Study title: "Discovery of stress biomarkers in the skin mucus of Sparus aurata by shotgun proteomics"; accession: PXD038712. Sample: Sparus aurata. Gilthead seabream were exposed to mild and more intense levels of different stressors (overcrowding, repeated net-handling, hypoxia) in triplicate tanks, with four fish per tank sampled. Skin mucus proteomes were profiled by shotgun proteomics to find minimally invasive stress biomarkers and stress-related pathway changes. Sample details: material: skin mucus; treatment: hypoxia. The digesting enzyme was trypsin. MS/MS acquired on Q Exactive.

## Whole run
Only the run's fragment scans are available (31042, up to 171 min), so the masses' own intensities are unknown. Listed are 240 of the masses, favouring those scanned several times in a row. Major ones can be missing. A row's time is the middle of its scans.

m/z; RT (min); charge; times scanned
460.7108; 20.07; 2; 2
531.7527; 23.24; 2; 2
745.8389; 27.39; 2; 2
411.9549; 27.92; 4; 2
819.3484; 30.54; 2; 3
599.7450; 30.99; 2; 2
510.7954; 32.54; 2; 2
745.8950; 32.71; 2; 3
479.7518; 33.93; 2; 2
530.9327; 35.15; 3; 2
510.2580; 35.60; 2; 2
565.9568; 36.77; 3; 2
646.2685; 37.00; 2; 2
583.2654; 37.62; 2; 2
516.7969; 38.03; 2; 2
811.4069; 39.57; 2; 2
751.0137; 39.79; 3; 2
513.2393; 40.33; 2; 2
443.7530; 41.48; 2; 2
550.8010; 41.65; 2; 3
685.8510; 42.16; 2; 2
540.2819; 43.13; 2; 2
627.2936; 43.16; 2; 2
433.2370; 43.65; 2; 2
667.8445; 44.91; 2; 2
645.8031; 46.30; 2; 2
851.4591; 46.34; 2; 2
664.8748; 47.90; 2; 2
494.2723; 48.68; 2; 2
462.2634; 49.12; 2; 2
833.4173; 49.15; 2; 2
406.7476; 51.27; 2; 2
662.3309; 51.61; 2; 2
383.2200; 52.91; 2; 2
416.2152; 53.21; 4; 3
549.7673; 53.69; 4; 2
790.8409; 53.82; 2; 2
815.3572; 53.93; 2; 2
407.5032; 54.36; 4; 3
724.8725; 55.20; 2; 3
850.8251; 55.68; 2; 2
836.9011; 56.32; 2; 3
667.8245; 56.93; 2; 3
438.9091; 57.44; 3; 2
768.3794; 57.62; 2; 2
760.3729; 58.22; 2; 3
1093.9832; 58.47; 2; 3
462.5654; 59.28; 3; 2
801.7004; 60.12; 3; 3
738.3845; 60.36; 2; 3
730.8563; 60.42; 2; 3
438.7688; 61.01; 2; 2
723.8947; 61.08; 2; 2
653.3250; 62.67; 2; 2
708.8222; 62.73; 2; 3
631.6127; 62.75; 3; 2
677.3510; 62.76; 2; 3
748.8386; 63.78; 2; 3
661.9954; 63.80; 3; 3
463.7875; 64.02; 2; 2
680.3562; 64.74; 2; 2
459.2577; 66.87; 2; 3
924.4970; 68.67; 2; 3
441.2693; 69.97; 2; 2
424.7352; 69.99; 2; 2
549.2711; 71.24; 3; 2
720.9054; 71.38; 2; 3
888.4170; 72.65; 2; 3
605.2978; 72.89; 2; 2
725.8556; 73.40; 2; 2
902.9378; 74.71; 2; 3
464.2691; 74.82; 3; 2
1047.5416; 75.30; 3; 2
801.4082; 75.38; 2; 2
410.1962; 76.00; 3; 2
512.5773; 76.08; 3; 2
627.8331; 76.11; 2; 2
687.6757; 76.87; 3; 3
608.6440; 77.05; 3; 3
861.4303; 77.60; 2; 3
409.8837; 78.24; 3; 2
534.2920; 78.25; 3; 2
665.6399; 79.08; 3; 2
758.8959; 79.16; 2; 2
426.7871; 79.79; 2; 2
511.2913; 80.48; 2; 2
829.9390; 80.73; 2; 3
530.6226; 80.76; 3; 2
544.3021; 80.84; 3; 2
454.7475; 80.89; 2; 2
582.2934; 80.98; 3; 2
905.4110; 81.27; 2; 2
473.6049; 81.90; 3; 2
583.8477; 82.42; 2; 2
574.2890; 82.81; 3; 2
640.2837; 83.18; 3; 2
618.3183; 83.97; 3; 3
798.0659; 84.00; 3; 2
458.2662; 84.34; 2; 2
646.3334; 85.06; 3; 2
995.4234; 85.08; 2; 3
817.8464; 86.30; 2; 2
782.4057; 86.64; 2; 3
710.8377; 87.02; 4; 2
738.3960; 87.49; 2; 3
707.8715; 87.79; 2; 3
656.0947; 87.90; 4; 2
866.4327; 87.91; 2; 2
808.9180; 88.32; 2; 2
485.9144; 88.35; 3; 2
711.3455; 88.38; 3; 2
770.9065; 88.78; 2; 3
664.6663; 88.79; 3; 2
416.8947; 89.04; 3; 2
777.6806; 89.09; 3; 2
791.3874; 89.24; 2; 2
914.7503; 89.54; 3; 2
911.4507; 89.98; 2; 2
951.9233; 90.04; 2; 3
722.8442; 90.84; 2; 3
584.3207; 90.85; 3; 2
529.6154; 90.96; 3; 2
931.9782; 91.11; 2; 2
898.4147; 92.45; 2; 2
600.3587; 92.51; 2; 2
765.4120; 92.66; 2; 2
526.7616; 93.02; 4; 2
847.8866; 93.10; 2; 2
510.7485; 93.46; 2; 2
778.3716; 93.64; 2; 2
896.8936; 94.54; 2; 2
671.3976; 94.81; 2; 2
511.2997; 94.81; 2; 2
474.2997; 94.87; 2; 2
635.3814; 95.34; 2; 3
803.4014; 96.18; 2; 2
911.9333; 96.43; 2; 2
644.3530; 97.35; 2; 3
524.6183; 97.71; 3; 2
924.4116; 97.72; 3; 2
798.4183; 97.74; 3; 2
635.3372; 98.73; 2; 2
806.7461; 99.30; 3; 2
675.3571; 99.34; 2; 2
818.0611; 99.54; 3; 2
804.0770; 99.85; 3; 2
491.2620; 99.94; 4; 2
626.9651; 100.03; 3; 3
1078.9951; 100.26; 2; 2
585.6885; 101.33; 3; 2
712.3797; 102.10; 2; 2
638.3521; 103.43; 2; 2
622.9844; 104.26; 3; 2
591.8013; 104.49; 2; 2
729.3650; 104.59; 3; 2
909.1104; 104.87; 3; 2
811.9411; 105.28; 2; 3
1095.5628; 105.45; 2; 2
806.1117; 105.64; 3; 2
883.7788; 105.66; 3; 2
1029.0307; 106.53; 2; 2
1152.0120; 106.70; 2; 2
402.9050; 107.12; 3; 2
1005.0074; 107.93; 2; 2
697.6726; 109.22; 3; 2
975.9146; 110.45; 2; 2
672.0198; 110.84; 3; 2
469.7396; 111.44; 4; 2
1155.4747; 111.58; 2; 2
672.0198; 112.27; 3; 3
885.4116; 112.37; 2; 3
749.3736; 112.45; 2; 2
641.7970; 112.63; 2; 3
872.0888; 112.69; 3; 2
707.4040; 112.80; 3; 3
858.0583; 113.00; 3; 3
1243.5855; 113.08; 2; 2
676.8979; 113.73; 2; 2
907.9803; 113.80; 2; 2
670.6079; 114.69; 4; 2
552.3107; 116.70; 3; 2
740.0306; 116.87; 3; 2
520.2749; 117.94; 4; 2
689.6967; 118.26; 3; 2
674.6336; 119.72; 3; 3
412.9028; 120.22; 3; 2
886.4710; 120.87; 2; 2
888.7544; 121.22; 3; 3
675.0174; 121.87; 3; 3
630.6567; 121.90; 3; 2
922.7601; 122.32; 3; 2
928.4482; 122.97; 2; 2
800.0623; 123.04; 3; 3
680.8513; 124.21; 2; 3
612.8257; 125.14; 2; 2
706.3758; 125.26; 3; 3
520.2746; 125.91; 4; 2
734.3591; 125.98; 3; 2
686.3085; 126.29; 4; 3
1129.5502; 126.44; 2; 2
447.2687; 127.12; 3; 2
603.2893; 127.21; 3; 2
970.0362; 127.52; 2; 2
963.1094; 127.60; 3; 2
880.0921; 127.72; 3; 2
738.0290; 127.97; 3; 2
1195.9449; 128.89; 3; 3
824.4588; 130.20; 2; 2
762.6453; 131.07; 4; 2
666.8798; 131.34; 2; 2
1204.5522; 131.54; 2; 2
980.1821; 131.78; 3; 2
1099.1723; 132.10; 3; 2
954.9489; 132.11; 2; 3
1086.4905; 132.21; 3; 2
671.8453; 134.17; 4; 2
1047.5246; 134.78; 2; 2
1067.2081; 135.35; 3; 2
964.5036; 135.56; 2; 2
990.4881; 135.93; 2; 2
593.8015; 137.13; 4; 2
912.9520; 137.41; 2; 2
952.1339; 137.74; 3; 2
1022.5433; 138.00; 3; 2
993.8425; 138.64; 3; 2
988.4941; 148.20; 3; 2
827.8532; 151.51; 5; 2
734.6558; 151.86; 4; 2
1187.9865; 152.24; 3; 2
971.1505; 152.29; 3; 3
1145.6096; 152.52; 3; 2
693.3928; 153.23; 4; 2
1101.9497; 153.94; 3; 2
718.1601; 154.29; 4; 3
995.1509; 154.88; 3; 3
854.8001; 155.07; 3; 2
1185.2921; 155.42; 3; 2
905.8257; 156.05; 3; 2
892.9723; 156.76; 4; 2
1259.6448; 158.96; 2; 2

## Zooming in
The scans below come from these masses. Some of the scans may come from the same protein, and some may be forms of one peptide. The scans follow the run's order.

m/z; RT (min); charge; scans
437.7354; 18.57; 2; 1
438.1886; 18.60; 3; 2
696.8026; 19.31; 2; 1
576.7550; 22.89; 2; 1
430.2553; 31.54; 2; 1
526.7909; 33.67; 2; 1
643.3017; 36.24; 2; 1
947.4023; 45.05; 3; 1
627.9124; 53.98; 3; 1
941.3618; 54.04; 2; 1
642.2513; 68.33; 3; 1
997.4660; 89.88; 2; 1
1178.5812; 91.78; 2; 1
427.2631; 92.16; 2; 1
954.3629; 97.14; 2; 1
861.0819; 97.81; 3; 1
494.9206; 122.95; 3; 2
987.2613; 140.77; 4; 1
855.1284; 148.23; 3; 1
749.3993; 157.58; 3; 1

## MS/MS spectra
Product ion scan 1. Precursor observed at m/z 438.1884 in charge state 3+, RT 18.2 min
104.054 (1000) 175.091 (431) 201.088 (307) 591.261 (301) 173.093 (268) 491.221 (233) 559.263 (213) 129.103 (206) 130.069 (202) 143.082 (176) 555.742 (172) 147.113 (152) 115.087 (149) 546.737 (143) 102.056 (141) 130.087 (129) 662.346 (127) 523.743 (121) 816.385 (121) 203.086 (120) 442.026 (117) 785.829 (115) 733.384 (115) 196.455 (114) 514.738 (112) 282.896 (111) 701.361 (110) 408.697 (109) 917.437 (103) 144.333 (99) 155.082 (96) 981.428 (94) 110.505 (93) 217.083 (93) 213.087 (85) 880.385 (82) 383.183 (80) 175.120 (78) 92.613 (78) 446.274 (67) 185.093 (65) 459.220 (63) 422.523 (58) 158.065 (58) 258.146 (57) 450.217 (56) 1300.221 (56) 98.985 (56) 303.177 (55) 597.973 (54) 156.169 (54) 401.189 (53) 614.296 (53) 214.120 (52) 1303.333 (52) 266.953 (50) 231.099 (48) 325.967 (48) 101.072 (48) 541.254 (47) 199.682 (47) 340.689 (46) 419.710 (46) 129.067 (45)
Fragment annotation: 147.11 y1 +K, 383.18 y6++, 880.39 y7 +D, 981.43 y8 +T, 491.22 y8++, 555.74 y9++ +E, 591.26 y10++ +A, 203.09 b2 +MA, 129.10 y1-H2O, 130.09 y1-NH3, 258.15 y2-H2O, 130.07 y2-NH3++, 701.36 y6-CH4SO, 816.39 y7-CH4SO, 917.44 y8-CH4SO, 459.22 y8-CH4SO++, 523.74 y9-CH4SO++, 546.74 y9-H2O++, 559.26 y10-CH4SO++, 175.09 a2, 173.09 internal AE-CO, 201.09 internal AE, 213.09 internal ET-H2O, 217.08 internal TD, 231.10 internal ET, 102.06 E immonium, 104.05 M immonium
Top hit: MAETDADRM[Oxidation]EK
How sure: 0.99
From: Lysozyme g (lys, B2RFG5)

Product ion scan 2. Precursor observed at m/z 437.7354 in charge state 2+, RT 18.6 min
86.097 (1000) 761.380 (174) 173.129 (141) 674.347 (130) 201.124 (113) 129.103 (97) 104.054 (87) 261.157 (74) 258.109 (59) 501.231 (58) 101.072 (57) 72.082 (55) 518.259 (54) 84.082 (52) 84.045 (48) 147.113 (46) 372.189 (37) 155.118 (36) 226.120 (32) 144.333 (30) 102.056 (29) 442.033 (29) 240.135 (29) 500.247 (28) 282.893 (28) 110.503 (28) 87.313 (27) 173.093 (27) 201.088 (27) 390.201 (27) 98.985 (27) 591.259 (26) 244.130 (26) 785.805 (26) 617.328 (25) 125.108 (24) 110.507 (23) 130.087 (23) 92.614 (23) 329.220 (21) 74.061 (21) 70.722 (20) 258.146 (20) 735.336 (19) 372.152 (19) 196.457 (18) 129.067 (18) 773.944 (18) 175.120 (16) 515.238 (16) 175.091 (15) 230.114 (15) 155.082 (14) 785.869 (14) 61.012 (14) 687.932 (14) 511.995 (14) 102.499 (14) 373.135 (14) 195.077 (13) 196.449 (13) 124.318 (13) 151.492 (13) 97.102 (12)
Fragment annotation: 147.11 y1 +K, 261.16 y2 +N, 390.20 y3 +E, 518.26 y4 +Q, 617.33 y5 +V, 674.35 y6 +G, 761.38 y7 +S, 201.12 b2 +LS, 258.15 b3 +G, 129.10 y1-H2O, 130.09 y1-NH3, 244.13 y2-NH3, 372.19 y3-H2O, 500.25 y4-H2O, 501.23 y4-NH3, 240.14 b3-H2O, 173.13 a2, 230.11 internal QE-CO, 258.11 internal QE, 372.15 internal QEN, 72.08 V immonium, 84.05 E-H2O immonium, 84.08 K-NH3 immonium, 86.10 L/I immonium, 101.07 Q immonium, 102.06 E immonium
Top hit: LSGVQENK
How sure: 0.99
From: Cystatin-B (LOC115570103, A0A671W695)

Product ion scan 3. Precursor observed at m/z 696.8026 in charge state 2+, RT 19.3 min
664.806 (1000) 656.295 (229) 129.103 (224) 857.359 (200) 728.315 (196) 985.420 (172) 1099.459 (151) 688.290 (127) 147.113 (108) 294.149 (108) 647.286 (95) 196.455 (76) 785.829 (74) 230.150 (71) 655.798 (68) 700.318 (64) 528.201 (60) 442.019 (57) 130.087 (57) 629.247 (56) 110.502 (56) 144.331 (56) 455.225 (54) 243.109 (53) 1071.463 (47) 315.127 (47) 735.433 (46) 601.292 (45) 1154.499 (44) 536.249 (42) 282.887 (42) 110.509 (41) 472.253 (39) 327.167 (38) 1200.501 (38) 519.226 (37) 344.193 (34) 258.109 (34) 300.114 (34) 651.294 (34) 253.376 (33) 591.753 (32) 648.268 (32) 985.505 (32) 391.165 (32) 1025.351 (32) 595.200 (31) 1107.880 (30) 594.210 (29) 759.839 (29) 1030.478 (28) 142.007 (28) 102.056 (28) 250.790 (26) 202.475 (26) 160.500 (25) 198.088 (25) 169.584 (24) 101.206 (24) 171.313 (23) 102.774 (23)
Fragment annotation: -
Top hit: not identified

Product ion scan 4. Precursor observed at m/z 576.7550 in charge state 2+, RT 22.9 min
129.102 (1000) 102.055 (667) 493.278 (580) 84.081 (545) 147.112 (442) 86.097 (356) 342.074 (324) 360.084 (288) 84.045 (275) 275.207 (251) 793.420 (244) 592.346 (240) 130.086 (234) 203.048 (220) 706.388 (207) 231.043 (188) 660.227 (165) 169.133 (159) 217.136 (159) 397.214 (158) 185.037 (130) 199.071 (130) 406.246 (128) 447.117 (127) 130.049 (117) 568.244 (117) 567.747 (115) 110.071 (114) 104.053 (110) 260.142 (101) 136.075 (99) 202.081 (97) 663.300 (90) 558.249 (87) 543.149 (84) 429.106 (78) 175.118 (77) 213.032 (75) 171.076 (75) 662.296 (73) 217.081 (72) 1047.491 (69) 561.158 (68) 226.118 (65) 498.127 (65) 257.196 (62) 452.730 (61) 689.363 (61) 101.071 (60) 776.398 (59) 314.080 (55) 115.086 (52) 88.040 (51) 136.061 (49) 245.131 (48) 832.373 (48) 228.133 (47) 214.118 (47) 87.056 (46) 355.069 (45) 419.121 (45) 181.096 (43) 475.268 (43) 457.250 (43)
Fragment annotation: 147.11 y1 +K, 275.21 y2 +K, 406.25 y3 +M, 493.28 y4 +S, 592.35 y5 +V, 706.39 y6 +N, 793.42 y7 +S, 397.21 y7++, 231.04 b2 +C[Pyro-carbamidomethyl]S, 360.08 b3 +E, 447.12 b4 +S, 561.16 b5 +N, 660.23 b6 +V, 129.10 y1-H2O, 130.09 y1-NH3, 257.20 y2-H2O, 475.27 y4-H2O, 689.36 y6-NH3, 776.40 y7-NH3, 452.73 y8-H2O++, 213.03 b2-H2O, 342.07 b3-H2O, 429.11 b4-H2O, 543.15 b5-H2O, 203.05 a2, 419.12 a4, 567.75 precursor-H2O++, 568.24 precursor-NH3++, 199.07 internal SE-H2O, 202.08 internal SN, 214.12 internal NV, 217.08 internal SE, 260.14 internal MK, 84.05 E-H2O immonium, 84.08 K-NH3 immonium, 87.06 N immonium, 102.06 E immonium, 104.05 M immonium
Top hit: C[Pyro-carbamidomethyl]SESNVSMKK
How sure: 0.75
Competing matches: anything else - 0.25
From: Mucin-2-like (A0A671WQB2), if the peptide is right

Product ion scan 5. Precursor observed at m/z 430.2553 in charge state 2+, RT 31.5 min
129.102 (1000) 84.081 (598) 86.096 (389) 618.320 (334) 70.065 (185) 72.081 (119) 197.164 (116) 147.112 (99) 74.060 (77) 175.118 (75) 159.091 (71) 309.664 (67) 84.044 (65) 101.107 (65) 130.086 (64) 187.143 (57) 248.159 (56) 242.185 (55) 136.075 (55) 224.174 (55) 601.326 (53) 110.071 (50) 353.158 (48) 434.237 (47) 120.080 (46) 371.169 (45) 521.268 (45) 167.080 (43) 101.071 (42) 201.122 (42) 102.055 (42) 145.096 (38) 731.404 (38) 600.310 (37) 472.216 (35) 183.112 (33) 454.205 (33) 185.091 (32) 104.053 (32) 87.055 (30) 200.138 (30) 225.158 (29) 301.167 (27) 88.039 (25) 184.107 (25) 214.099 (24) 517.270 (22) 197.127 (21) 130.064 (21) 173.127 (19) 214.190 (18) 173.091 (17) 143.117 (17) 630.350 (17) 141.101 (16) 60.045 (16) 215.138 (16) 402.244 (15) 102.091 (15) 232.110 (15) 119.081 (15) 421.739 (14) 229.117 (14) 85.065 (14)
Fragment annotation: 147.11 y1 +K, 248.16 y2 +T, 434.24 y3 +W, 521.27 y4 +S, 618.32 y5 +P, 309.66 y5++, 731.40 y6 +L, 242.19 b2 +KL, 129.10 y1-H2O, 130.09 y1-NH3, 600.31 y5-H2O, 224.17 b2-H2O, 225.16 b2-NH3, 101.11 a1, 214.19 a2, 421.74 precursor-NH3++, 353.16 internal PSW-H2O, 371.17 internal PSW, 472.22 internal PSWT, 60.05 S immonium, 70.07 P immonium, 74.06 T immonium, 84.08 K-NH3 immonium, 86.10 L/I immonium, 159.09 W immonium
Top hit: KLPSWTK
How sure: 0.99
From: Lysozyme g (lys, B2RFG5)

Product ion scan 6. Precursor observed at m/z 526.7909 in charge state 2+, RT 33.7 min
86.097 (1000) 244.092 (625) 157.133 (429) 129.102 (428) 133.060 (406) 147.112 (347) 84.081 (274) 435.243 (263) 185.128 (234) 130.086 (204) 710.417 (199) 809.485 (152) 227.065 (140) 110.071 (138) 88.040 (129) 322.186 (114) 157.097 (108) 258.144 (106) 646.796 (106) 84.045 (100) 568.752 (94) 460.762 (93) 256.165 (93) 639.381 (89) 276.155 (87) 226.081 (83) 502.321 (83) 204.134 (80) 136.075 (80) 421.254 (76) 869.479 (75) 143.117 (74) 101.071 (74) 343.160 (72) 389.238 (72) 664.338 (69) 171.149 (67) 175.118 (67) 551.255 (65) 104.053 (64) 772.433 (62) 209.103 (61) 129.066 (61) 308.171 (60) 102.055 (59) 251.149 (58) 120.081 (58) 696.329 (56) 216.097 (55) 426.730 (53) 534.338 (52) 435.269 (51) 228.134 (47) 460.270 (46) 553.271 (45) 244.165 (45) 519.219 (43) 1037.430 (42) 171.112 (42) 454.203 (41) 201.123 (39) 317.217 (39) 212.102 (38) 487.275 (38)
Fragment annotation: 147.11 y1 +K, 276.16 y2 +E, 389.24 y3 +I, 502.32 y4 +L, 639.38 y5 +H, 710.42 y6 +A, 809.49 y7 +V, 244.09 b2 +DQ, 343.16 b3 +V, 551.26 b5 +AH, 664.34 b6 +L, 129.10 y1-H2O, 130.09 y1-NH3, 258.14 y2-H2O, 460.27 y8-H2O++, 460.76 y8-NH3++, 226.08 b2-H2O, 227.07 b2-NH3, 88.04 a1, 216.10 a2, 143.12 internal VA-CO, 171.11 internal VA, 209.10 internal AH, 228.13 internal QV, 251.15 internal HL, 308.17 internal VAH, 322.19 internal AHL, 421.25 internal VAHL, 435.27 internal AHLI, 84.05 E-H2O immonium, 84.08 K-NH3 immonium, 86.10 L/I immonium, 101.07 Q immonium, 102.06 E immonium, 110.07 H immonium
Top hit: DQVAHLIEK
How sure: 0.99
From: Importin subunit alpha (KPNA4, A0A671UXN6)

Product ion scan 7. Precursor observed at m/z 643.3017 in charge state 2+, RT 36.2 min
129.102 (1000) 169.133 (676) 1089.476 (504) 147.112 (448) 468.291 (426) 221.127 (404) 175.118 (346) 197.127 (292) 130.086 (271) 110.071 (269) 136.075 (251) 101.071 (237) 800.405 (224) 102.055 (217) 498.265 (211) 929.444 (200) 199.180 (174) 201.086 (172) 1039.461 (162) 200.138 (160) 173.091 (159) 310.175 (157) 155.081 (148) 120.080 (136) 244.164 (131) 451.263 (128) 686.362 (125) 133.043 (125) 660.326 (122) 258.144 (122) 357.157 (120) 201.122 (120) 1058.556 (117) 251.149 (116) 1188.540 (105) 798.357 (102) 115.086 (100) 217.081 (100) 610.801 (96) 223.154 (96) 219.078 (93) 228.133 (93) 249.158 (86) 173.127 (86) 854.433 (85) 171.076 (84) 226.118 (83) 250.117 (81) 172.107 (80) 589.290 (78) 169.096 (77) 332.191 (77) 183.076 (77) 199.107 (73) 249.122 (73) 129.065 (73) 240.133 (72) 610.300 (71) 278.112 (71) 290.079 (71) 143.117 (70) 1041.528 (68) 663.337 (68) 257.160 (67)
Fragment annotation: 175.12 y1 +R, 468.29 y4 +PPV, 686.36 y6 +SM, 800.41 y7 +N, 929.44 y8 +E, 1089.48 y9 +C[Carbamidomethyl], 1188.54 y10 +V, 197.13 b2 +PV, 357.16 b3 +C[Carbamidomethyl], 257.16 y2-NH3, 451.26 y4-NH3, 169.13 a2, 102.06 E immonium, 133.04 C(cam) immonium
Top hit: PVC[Carbamidomethyl]ENSMPPVR
How sure: 0.99
From: Mucin-2-like (A0A671WQB2)

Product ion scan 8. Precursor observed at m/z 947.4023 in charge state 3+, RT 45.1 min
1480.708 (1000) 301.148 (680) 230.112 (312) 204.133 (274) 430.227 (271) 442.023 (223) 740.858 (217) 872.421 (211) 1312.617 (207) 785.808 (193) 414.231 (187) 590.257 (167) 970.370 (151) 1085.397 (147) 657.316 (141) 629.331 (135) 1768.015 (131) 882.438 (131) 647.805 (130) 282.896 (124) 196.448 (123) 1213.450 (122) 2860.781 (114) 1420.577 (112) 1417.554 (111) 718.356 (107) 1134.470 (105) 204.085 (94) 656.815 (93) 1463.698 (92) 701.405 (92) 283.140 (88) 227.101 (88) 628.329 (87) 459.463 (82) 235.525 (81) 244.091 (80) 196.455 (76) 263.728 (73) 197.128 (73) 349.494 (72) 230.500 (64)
Fragment annotation: 204.13 y2 +GK, 430.23 y4 +PE, 590.26 y5 +C[Carbamidomethyl], 970.37 y8 +GC[Carbamidomethyl]Y, 1085.40 y9 +D, 1213.45 y10 +Q, 1417.55 y12 +GF, 1134.47 y19++
Top hit: KQEEGSQKQDYTGFQDGC[Carbamidomethyl]YC[Carbamidomethyl]PEGK via the M+1 peak
How sure: 0.85
Competing matches: anything else - 0.15
From: Mucin-2-like (A0A671WQB2)

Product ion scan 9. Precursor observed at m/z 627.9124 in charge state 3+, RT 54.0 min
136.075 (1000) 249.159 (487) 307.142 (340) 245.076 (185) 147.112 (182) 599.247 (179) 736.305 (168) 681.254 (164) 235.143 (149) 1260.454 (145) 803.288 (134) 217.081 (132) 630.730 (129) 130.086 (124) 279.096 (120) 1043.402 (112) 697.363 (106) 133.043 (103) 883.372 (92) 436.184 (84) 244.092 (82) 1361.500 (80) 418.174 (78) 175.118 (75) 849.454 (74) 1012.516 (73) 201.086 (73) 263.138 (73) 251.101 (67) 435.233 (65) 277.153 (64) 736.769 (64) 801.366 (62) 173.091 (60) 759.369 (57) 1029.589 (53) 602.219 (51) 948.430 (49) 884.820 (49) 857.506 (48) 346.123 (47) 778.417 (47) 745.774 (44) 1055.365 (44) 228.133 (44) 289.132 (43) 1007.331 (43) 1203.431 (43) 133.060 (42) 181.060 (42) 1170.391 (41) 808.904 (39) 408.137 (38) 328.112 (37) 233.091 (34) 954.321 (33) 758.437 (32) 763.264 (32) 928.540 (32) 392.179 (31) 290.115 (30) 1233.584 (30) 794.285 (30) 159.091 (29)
Fragment annotation: 147.11 y1 +K, 307.14 y2 +C[Carbamidomethyl], 436.18 y3 +E, 599.25 y4 +Y, 736.31 y5 +H, 883.37 y6 +F, 1043.40 y7 +C[Carbamidomethyl], 1203.43 y8 +C[Carbamidomethyl], 602.22 y8++, 1260.45 y9 +G, 630.73 y9++, 1361.50 y10 +T, 681.25 y10++, 745.77 y11++ +E, 803.29 y12++ +D, 884.82 y13++ +Y, 277.15 b2 +IY, 392.18 b3 +D, 130.09 y1-NH3, 289.13 y2-H2O, 290.12 y2-NH3, 418.17 y3-H2O, 736.77 y11-H2O++, 794.29 y12-H2O++, 249.16 a2, 217.08 internal DE-CO, 245.08 internal DE, 251.10 internal YD-CO, 279.10 internal YD, 328.11 internal DET-H2O, 346.12 internal DET, 408.14 internal YDE, 133.04 C(cam) immonium, 136.08 Y immonium
Top hit: IYDETGC[Carbamidomethyl]C[Carbamidomethyl]FHYEC[Carbamidomethyl]K
How sure: 0.99
From: Mucin-2-like (A0A671WQB2)

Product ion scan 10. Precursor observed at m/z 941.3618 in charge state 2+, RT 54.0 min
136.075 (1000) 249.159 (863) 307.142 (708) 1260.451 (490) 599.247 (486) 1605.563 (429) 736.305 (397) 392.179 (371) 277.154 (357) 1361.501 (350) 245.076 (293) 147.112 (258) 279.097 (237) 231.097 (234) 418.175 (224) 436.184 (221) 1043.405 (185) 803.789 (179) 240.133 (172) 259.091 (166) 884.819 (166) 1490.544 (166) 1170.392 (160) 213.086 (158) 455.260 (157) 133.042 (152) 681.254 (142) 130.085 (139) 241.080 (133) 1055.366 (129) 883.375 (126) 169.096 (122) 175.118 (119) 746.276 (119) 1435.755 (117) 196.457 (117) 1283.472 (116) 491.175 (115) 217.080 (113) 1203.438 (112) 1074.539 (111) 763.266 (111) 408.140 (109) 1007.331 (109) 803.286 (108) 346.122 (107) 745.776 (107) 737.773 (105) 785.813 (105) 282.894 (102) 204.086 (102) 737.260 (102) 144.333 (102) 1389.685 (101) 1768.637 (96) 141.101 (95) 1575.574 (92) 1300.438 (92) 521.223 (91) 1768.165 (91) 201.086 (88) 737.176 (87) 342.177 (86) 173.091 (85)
The same neutral mass as scan 9, at another charge and at about the same time. The peaks in common include that scan's y7, y8, y9, y10, y10++, y11++, y12++ and y13++.
Fragment annotation: 147.11 y1 +K, 307.14 y2 +C[Carbamidomethyl], 436.18 y3 +E, 599.25 y4 +Y, 736.31 y5 +H, 883.38 y6 +F, 1043.41 y7 +C[Carbamidomethyl], 1203.44 y8 +C[Carbamidomethyl], 1260.45 y9 +G, 1361.50 y10 +T, 681.25 y10++, 1490.54 y11 +E, 745.78 y11++, 1605.56 y12 +D, 803.29 y12++, 1768.64 y13 +Y, 884.82 y13++, 277.15 b2 +IY, 392.18 b3 +D, 521.22 b4 +E, 1283.47 b10, 1575.57 b12 +YE, 130.09 y1-NH3, 418.18 y3-H2O, 737.26 y11-NH3++, 249.16 a2, 213.09 internal ET-H2O, 217.08 internal DE-CO, 231.10 internal ET, 245.08 internal DE, 279.10 internal YD, 346.12 internal DET, 408.14 internal YDE, 133.04 C(cam) immonium, 136.08 Y immonium, 746.28 y11++ isotope, 803.79 y12++ isotope
Top hit: IYDETGC[Carbamidomethyl]C[Carbamidomethyl]FHYEC[Carbamidomethyl]K
How sure: 0.99
From: Mucin-2-like (A0A671WQB2)

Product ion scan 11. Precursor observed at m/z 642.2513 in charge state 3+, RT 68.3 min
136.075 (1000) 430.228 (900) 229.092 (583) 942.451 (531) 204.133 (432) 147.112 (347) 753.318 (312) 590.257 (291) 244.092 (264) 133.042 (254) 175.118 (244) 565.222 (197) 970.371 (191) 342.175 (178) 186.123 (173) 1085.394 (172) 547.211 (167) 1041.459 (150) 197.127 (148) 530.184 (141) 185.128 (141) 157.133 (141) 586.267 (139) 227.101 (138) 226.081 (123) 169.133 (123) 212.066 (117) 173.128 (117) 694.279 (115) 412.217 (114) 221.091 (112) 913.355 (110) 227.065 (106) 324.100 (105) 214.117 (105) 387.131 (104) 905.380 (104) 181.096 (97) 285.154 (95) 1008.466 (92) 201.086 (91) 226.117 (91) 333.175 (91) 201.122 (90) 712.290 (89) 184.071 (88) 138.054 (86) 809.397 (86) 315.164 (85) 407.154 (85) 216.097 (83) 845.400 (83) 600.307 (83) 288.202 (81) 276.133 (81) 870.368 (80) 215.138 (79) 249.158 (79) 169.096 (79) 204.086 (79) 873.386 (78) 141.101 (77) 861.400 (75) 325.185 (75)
Fragment annotation: 147.11 y1 +K, 204.13 y2 +G, 333.18 y3 +E, 430.23 y4 +P, 590.26 y5 +C[Carbamidomethyl], 753.32 y6 +Y, 913.36 y7 +C[Carbamidomethyl], 970.37 y8 +G, 1085.39 y9 +D, 244.09 b2 +QD, 407.15 b3 +Y, 565.22 b5 +TG, 712.29 b6 +F, 186.12 y2-H2O, 315.16 y3-H2O, 412.22 y4-H2O, 226.08 b2-H2O, 227.07 b2-NH3, 547.21 b5-H2O, 694.28 b6-H2O, 216.10 a2, 227.10 internal PE, 276.13 internal FQ, 324.10 internal C[Carbamidomethyl]Y, 387.13 internal C[Carbamidomethyl]PE, 133.04 C(cam) immonium, 136.08 Y immonium
Top hit: QDYTGFQDGC[Carbamidomethyl]YC[Carbamidomethyl]PEGK
How sure: 0.99
From: Mucin-2-like (A0A671WQB2)

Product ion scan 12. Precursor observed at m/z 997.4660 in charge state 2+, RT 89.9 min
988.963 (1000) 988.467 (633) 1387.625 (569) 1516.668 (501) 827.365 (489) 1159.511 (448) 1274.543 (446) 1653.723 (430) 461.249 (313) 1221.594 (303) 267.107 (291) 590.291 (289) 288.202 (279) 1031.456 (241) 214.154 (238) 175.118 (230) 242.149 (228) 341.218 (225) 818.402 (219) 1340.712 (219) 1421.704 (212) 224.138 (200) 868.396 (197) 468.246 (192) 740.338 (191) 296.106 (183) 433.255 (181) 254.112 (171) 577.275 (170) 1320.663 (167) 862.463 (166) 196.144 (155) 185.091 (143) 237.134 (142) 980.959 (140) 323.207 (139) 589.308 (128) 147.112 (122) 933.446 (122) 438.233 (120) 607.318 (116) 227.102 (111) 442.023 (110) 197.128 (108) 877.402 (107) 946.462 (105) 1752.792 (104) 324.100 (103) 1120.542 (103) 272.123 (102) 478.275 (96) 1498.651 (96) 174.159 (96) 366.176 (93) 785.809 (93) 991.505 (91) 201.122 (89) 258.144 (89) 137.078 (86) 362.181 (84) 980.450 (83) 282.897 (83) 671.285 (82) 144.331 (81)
Fragment annotation: 175.12 y1 +R, 288.20 y2 +L, 577.28 y4 +C[Carbamidomethyl]E, 740.34 y5 +Y, 868.40 y6 +Q, 1031.46 y7 +Y, 1159.51 y8 +Q, 1274.54 y9 +D, 1387.63 y10 +L, 1516.67 y11 +E, 1653.72 y12 +H, 827.37 y12++, 1752.79 y13 +V, 933.45 y14++ +L, 242.15 b2 +QL, 341.22 b3 +V, 478.28 b4 +H, 607.32 b5 +E, 1498.65 y11-H2O, 224.14 b2-H2O, 323.21 b3-H2O, 461.25 b4-NH3, 589.31 b5-H2O, 590.29 b5-NH3, 818.40 b7-NH3, 946.46 b8-NH3, 214.15 a2, 988.47 precursor-H2O++, 988.96 precursor-NH3++, 237.13 internal VH, 267.11 internal HE, 296.11 internal YC[Carbamidomethyl]-CO, 324.10 internal YC[Carbamidomethyl], 366.18 internal VHE
Top hit: QLVHELDQYQYC[Carbamidomethyl]ELR
How sure: 0.90
From: Proteasome activator complex subunit 1 (PSME1, A0A671VJZ2)

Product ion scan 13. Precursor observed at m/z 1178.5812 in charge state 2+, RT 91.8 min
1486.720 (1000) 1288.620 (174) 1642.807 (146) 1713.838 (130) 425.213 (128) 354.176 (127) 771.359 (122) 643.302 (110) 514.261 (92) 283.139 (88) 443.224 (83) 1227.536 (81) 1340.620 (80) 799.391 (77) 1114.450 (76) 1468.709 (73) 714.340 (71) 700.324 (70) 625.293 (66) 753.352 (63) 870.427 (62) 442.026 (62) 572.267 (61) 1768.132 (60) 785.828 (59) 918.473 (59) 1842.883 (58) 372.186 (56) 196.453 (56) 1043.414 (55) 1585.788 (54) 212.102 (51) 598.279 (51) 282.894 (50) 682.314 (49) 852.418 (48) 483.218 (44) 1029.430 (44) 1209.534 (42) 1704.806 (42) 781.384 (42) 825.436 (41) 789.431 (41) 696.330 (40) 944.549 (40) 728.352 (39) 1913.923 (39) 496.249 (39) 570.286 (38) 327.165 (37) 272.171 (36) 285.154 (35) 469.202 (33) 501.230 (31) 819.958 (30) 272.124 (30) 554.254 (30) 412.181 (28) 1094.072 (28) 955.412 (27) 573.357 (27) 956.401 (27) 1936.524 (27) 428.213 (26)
Fragment annotation: -
Top hit: unidentified

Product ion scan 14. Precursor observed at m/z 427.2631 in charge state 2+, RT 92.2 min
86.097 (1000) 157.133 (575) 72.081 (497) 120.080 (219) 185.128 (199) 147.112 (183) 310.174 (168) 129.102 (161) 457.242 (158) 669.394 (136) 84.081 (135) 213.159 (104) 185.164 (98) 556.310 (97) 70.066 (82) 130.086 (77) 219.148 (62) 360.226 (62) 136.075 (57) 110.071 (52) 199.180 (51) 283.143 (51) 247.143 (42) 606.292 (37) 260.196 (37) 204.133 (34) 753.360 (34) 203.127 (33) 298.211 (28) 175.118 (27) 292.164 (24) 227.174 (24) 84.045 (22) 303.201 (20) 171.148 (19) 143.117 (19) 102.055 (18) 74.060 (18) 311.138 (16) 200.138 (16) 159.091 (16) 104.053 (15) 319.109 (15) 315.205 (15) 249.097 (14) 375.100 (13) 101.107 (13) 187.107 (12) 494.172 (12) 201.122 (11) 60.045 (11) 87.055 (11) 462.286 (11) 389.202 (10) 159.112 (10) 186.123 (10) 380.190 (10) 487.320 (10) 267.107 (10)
Fragment annotation: 147.11 y1 +K, 310.17 y2 +Y, 457.24 y3 +F, 556.31 y4 +V, 669.39 y5 +L, 185.13 b2 +AL, 298.21 b3 +L, 129.10 y1-H2O, 130.09 y1-NH3, 292.16 y2-H2O, 157.13 a2, 185.16 internal LV-CO, 199.18 internal LL-CO, 213.16 internal LV, 219.15 internal VF-CO, 227.17 internal LL, 247.14 internal VF, 283.14 internal FY-CO, 311.14 internal FY, 360.23 internal LVF, 72.08 V immonium, 84.08 K-NH3 immonium, 86.10 L/I immonium, 101.11 K immonium, 120.08 F immonium, 136.08 Y immonium
Top hit: ALLVFYK
How sure: 0.99
From: Mucin-2-like (A0A671WQB2)

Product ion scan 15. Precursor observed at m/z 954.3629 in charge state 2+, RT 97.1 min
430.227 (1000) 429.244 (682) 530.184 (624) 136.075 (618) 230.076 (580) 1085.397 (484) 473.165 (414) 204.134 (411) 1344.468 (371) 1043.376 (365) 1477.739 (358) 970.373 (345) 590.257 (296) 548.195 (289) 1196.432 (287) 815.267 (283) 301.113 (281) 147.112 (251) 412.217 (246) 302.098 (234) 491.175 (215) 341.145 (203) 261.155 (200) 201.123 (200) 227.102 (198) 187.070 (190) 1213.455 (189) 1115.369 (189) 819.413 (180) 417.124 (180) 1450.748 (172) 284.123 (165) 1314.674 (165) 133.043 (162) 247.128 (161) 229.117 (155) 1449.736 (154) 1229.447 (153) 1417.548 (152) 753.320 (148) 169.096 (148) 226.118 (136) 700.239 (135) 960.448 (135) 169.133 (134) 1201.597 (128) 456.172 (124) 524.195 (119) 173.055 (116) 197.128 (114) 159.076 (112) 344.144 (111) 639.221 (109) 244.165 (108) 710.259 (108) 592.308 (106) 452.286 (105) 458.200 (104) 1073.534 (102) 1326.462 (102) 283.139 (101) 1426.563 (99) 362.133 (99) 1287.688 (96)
Compared with scan 11, this peptide measures about 17.02 Da lighter. Shared peaks include scan 11's y1, y2, y4, y5, y6, y8 and y9. Shifted by that mass: scan 11's b5 to 548.20.
Fragment annotation: 147.11 y1 +K, 204.13 y2 +G, 430.23 y4 +PE, 590.26 y5 +C[Carbamidomethyl], 753.32 y6 +Y, 970.37 y8 +GC[Carbamidomethyl], 1085.40 y9 +D, 1213.46 y10 +Q, 1417.55 y12 +GF, 491.18 b4, 548.20 b5 +G, 412.22 y4-H2O, 1196.43 y10-NH3, 473.17 b4-H2O, 530.18 b5-H2O, 362.13 a3, 159.08 internal TG, 173.06 internal DG, 187.07 internal EG, 227.10 internal PE, 284.12 internal PEG, 301.11 internal QDG, 133.04 C(cam) immonium, 136.08 Y immonium
Top hit: [Gln->pyro-Glu]-QDYTGFQDGC[Carbamidomethyl]YC[Carbamidomethyl]PEGK
How sure: 0.99
From: Mucin-2-like (A0A671WQB2)

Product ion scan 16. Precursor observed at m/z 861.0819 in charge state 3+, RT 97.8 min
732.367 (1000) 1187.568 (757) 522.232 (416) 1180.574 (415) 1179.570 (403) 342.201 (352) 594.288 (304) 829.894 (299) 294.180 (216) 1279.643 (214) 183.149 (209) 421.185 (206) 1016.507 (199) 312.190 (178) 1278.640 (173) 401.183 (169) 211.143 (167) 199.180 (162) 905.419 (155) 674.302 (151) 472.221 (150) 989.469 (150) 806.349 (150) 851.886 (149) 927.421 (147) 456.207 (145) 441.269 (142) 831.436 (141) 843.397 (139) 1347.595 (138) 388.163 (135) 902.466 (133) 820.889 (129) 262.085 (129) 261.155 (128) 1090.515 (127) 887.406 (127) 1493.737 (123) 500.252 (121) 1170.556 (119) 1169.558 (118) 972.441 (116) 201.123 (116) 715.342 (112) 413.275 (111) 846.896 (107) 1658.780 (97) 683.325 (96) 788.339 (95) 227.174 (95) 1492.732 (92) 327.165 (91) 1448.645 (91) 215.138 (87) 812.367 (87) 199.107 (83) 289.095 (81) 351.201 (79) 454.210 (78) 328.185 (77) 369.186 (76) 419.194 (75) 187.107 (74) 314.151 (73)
Fragment annotation: 261.16 y2 +NK, 421.19 y3 +C[Carbamidomethyl], 522.23 y4 +T, 732.37 y6 +PI, 989.47 y8 +QE, 1090.52 y9 +T, 1187.57 y10 +P, 594.29 y10++, 1347.60 y11 +C[Carbamidomethyl], 674.30 y11++, 1448.65 y12 +T, 201.12 b2 +VT, 419.19 b4 +MS, 806.35 b7 +VQC[Carbamidomethyl], 905.42 b8 +V, 715.34 y6-NH3, 843.40 y7-H2O, 972.44 y8-NH3, 1169.56 y10-H2O, 314.15 b3-H2O, 401.18 b4-H2O, 500.25 b5-H2O, 788.34 b7-H2O, 887.41 b8-H2O, 183.15 internal PI-CO, 187.11 internal SV, 199.11 internal PT, 211.14 internal PI, 215.14 internal LT, 262.09 internal TC[Carbamidomethyl], 289.10 internal QC[Carbamidomethyl], 294.18 internal PIT-H2O, 312.19 internal PIT, 327.17 internal PTQ, 328.19 internal P[Oxidation]LT, 388.16 internal VQC[Carbamidomethyl], 456.21 internal PTQE, 472.22 internal LTC[Carbamidomethyl]P, 1170.56 y10-H2O isotope
Top hit: VTMSVQC[Carbamidomethyl]VP[Oxidation]LTC[Carbamidomethyl]PTQEPITC[Carbamidomethyl]NK via the M+2 peak
How sure: 0.90
From: Mucin-2-like (A0A671WQB2)

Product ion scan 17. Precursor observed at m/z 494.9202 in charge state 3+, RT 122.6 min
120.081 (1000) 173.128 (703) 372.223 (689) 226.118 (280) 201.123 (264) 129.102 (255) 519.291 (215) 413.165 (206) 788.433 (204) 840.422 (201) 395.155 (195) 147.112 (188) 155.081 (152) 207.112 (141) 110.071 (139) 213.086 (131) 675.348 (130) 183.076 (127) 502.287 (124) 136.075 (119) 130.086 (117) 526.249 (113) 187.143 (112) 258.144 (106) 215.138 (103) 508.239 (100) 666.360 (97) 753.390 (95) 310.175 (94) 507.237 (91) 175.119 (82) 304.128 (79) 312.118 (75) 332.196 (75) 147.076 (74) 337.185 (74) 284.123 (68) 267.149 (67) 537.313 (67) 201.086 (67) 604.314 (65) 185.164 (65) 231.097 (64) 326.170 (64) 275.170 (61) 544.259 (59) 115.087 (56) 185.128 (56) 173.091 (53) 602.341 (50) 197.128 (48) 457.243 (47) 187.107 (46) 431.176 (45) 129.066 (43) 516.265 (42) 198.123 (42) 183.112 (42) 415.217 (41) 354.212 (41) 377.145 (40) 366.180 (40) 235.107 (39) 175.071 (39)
Fragment annotation: 147.11 y1 +K, 275.17 y2 +Q, 372.22 y3 +P, 519.29 y4 +F, 666.36 y5 +F, 753.39 y6 +S, 840.42 y7 +S, 201.09 b2 +EA, 431.18 b4 +ET, 544.26 b5 +L, 129.10 y1-H2O, 130.09 y1-NH3, 258.14 y2-NH3, 354.21 y3-H2O, 183.08 b2-H2O, 312.12 b3-H2O, 413.17 b4-H2O, 526.25 b5-H2O, 173.09 a2, 516.27 a5, 147.08 internal SS-CO, 175.07 internal SS, 187.11 internal VS, 187.14 internal TL-CO, 197.13 internal TL-H2O, 198.12 internal PQ-CO, 207.11 internal SF-CO, 213.09 internal ET-H2O, 215.14 internal TL, 226.12 internal PQ, 231.10 internal ET, 235.11 internal SF, 415.22 internal AETL, 120.08 F immonium
Top hit: EAETLVSSFFPQK
How sure: 0.99
From: Proteasome activator complex subunit 1 (PSME1, A0A671VJZ2)

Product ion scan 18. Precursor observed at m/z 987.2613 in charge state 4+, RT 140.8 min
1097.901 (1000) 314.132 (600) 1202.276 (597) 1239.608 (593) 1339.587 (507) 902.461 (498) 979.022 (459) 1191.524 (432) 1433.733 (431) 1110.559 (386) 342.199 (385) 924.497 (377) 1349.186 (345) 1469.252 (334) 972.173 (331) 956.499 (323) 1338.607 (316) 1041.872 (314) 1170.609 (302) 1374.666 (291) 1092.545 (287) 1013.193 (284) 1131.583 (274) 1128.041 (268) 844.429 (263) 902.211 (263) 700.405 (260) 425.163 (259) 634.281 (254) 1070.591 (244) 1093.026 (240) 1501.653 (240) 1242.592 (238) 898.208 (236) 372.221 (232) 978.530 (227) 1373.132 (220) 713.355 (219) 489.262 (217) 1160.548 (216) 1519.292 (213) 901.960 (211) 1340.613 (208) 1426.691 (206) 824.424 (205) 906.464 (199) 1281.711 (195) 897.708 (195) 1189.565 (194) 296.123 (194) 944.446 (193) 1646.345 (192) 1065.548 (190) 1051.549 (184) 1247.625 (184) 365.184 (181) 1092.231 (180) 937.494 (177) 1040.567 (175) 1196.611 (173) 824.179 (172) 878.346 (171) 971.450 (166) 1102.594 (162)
Fragment annotation: 700.41 y6, 924.50 y8 +SH, 1110.56 y10 +GE, 1239.61 y11 +E, 713.36 y13++ +SV, 1092.55 y20++, 1170.61 y21++ +R, 1433.73 y27++, 1469.25 y28++ +A, 1041.87 y30+++ +SV, 1065.55 y31+++ +A, 1646.35 y32++ +P, 1097.90 y32+++, 1131.58 y33+++ +T, 1202.28 y35+++ +PD, 901.96 y35++++, 342.20 b3 +LVE, 1247.63 y23-H2O++, 1102.59 b22-NH3++, 296.12 internal PDT-H2O, 314.13 internal PDT, 902.21 y35++++ isotope, 902.46 y35++++ 2nd isotope
Top hit: LVEPDTPASVAGLLAGDRLVFVNGESVEGESHQQVVAR
How sure: 0.90
From: Na(+)/H(+) exchange regulatory cofactor NHE-RF (NHERF1, A0A671VYK4)

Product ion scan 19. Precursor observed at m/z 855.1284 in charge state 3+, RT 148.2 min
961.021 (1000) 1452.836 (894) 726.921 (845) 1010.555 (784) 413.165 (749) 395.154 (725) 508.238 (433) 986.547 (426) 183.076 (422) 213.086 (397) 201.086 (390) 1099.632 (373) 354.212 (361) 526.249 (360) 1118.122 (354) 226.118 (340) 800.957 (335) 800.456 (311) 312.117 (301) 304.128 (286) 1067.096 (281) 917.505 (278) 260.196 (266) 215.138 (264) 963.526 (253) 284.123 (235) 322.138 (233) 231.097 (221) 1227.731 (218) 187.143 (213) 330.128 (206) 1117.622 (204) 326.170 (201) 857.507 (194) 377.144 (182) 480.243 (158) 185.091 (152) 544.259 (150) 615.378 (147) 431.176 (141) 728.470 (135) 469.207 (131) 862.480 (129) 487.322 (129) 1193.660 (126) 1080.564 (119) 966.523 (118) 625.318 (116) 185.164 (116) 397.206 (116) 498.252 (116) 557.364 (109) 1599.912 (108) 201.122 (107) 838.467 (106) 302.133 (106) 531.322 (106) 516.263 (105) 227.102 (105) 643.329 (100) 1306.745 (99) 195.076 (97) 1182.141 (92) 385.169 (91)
Against scan 17, this peptide measures about 1080.62 Da heavier. Recurring here: that scan's b2, b4 and b5. Shifted by that mass: scan 17's y1 to 1227.73 (y10 here), y3 to 1452.84 (y12 here), y4 to 1599.91 (y13 here).
Fragment annotation: 260.20 y2 +LK, 187.14 y3++ +L, 487.32 y4 +N, 615.38 y5 +Q, 728.47 y6 +L, 857.51 y7 +E, 986.55 y8 +E, 1099.63 y9 +I, 1227.73 y10 +K, 1452.84 y12 +PQ, 726.92 y12++, 1599.91 y13 +F, 800.46 y13++, 917.51 y15++ +SF, 961.02 y16++ +S, 1010.56 y17++ +V, 1067.10 y18++ +L, 1117.62 y19++ +T, 1182.14 y20++ +E, 201.09 b2 +EA, 330.13 b3 +E, 431.18 b4 +T, 544.26 b5 +L, 643.33 b6 +V, 183.08 b2-H2O, 312.12 b3-H2O, 413.17 b4-H2O, 526.25 b5-H2O, 625.32 b6-H2O, 302.13 a3, 516.26 a5, 213.09 internal ET-H2O, 215.14 internal TL, 226.12 internal PQ, 231.10 internal ET, 304.13 internal SSF-H2O, 322.14 internal SSF, 354.21 internal PQK, 469.21 internal SSFF, 800.96 y13++ isotope, 1118.12 y19++ isotope
Top hit: EAETLVSSFFPQKIEELQNLLK
How sure: 0.99
From: Proteasome activator complex subunit 1 (PSME1, A0A671VJZ2)

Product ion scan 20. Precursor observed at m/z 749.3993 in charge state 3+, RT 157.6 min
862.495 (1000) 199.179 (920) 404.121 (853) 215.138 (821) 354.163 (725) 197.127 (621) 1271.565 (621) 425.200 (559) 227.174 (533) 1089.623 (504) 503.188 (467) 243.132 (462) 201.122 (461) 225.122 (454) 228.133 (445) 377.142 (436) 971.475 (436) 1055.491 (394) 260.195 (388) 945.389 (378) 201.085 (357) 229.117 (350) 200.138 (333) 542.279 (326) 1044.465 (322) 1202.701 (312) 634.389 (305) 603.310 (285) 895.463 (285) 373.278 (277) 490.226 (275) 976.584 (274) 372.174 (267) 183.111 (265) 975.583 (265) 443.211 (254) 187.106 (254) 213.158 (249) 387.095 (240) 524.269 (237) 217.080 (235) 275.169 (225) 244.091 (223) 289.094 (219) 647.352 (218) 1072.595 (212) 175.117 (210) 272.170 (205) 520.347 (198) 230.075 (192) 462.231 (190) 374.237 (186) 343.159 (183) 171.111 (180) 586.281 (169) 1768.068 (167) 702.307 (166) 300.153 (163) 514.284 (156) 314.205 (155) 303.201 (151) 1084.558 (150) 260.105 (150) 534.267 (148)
Fragment annotation: 260.20 y2 +IK, 373.28 y3 +L, 520.35 y4 +F, 634.39 y5 +N, 862.50 y7 +LD, 975.58 y8 +L, 1089.62 y9 +N, 1202.70 y10 +L, 243.13 b2 +EL, 372.17 b3 +E, 443.21 b4 +A, 542.28 b5 +V, 702.31 b6 +C[Carbamidomethyl], 945.39 b8 +QD, 1044.47 b9 +V, 1072.60 y9-NH3, 225.12 b2-H2O, 354.16 b3-H2O, 425.20 b4-H2O, 524.27 b5-H2O, 215.14 a2, 514.28 a5, 300.15 internal EAV, 343.16 internal QDV, 377.14 internal DNF, 404.12 internal C[Carbamidomethyl]QD, 490.23 internal LDNF, 503.19 internal VC[Carbamidomethyl]QD, 976.58 y8 isotope
Top hit: ELEAVC[Carbamidomethyl]QDVLNLLDNFLIK
How sure: 0.99
From: Tyrosine 3-monooxygenase/tryptophan 5-monooxygenase activation protein gamma (YWHAG, A0A671TPX3)

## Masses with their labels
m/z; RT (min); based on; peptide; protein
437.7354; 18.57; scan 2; LSGVQENK; Cystatin-B (A0A671W695)
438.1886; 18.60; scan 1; MAETDADRM[Oxidation]EK; lys
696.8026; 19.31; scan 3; unknown; -
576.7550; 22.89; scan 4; C[Pyro-carbamidomethyl]SESNVSMKK (uncertain); Mucin-2-like (A0A671WQB2), if the peptide is right
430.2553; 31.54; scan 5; KLPSWTK; lys
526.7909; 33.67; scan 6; DQVAHLIEK; KPNA4
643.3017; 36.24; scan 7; PVC[Carbamidomethyl]ENSMPPVR; Mucin-2-like (A0A671WQB2)
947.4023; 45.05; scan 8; KQEEGSQKQDYTGFQDGC[Carbamidomethyl]YC[Carbamidomethyl]PEGK via the M+1 peak; Mucin-2-like (A0A671WQB2)
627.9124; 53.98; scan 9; IYDETGC[Carbamidomethyl]C[Carbamidomethyl]FHYEC[Carbamidomethyl]K; Mucin-2-like (A0A671WQB2)
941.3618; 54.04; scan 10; IYDETGC[Carbamidomethyl]C[Carbamidomethyl]FHYEC[Carbamidomethyl]K; Mucin-2-like (A0A671WQB2)
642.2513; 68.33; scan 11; QDYTGFQDGC[Carbamidomethyl]YC[Carbamidomethyl]PEGK; Mucin-2-like (A0A671WQB2)
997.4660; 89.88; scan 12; QLVHELDQYQYC[Carbamidomethyl]ELR; PSME1
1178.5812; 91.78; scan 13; unknown; -
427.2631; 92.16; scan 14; ALLVFYK; Mucin-2-like (A0A671WQB2)
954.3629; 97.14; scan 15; [Gln->pyro-Glu]-QDYTGFQDGC[Carbamidomethyl]YC[Carbamidomethyl]PEGK; Mucin-2-like (A0A671WQB2)
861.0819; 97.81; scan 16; VTMSVQC[Carbamidomethyl]VP[Oxidation]LTC[Carbamidomethyl]PTQEPITC[Carbamidomethyl]NK via the M+2 peak; Mucin-2-like (A0A671WQB2)
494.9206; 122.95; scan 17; EAETLVSSFFPQK; PSME1
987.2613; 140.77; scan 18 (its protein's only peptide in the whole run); LVEPDTPASVAGLLAGDRLVFVNGESVEGESHQQVVAR; NHERF1 (rests on one peptide)
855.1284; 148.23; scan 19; EAETLVSSFFPQKIEELQNLLK; PSME1
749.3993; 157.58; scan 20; ELEAVC[Carbamidomethyl]QDVLNLLDNFLIK; YWHAG

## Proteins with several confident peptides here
- Scans 1 and 5: 2 peptides of Lysozyme g (lys, B2RFG5). These scans cover residues 35-45 and 132-138 of its 188 residues.
- Scans 7, 8, 9, 10, 11, 14, 15 and 16: 6 peptides of Mucin-2-like (A0A671WQB2). These scans cover residues 2194-2218, 2277-2283, 2516-2539 and 2580-2601 of its 2935 residues. Scan 4 may belong here too.
- Scans 12, 17 and 19: 3 peptides of Proteasome activator complex subunit 1 (PSME1, A0A671VJZ2). These scans cover residues 24-45 and 200-214 of its 250 residues.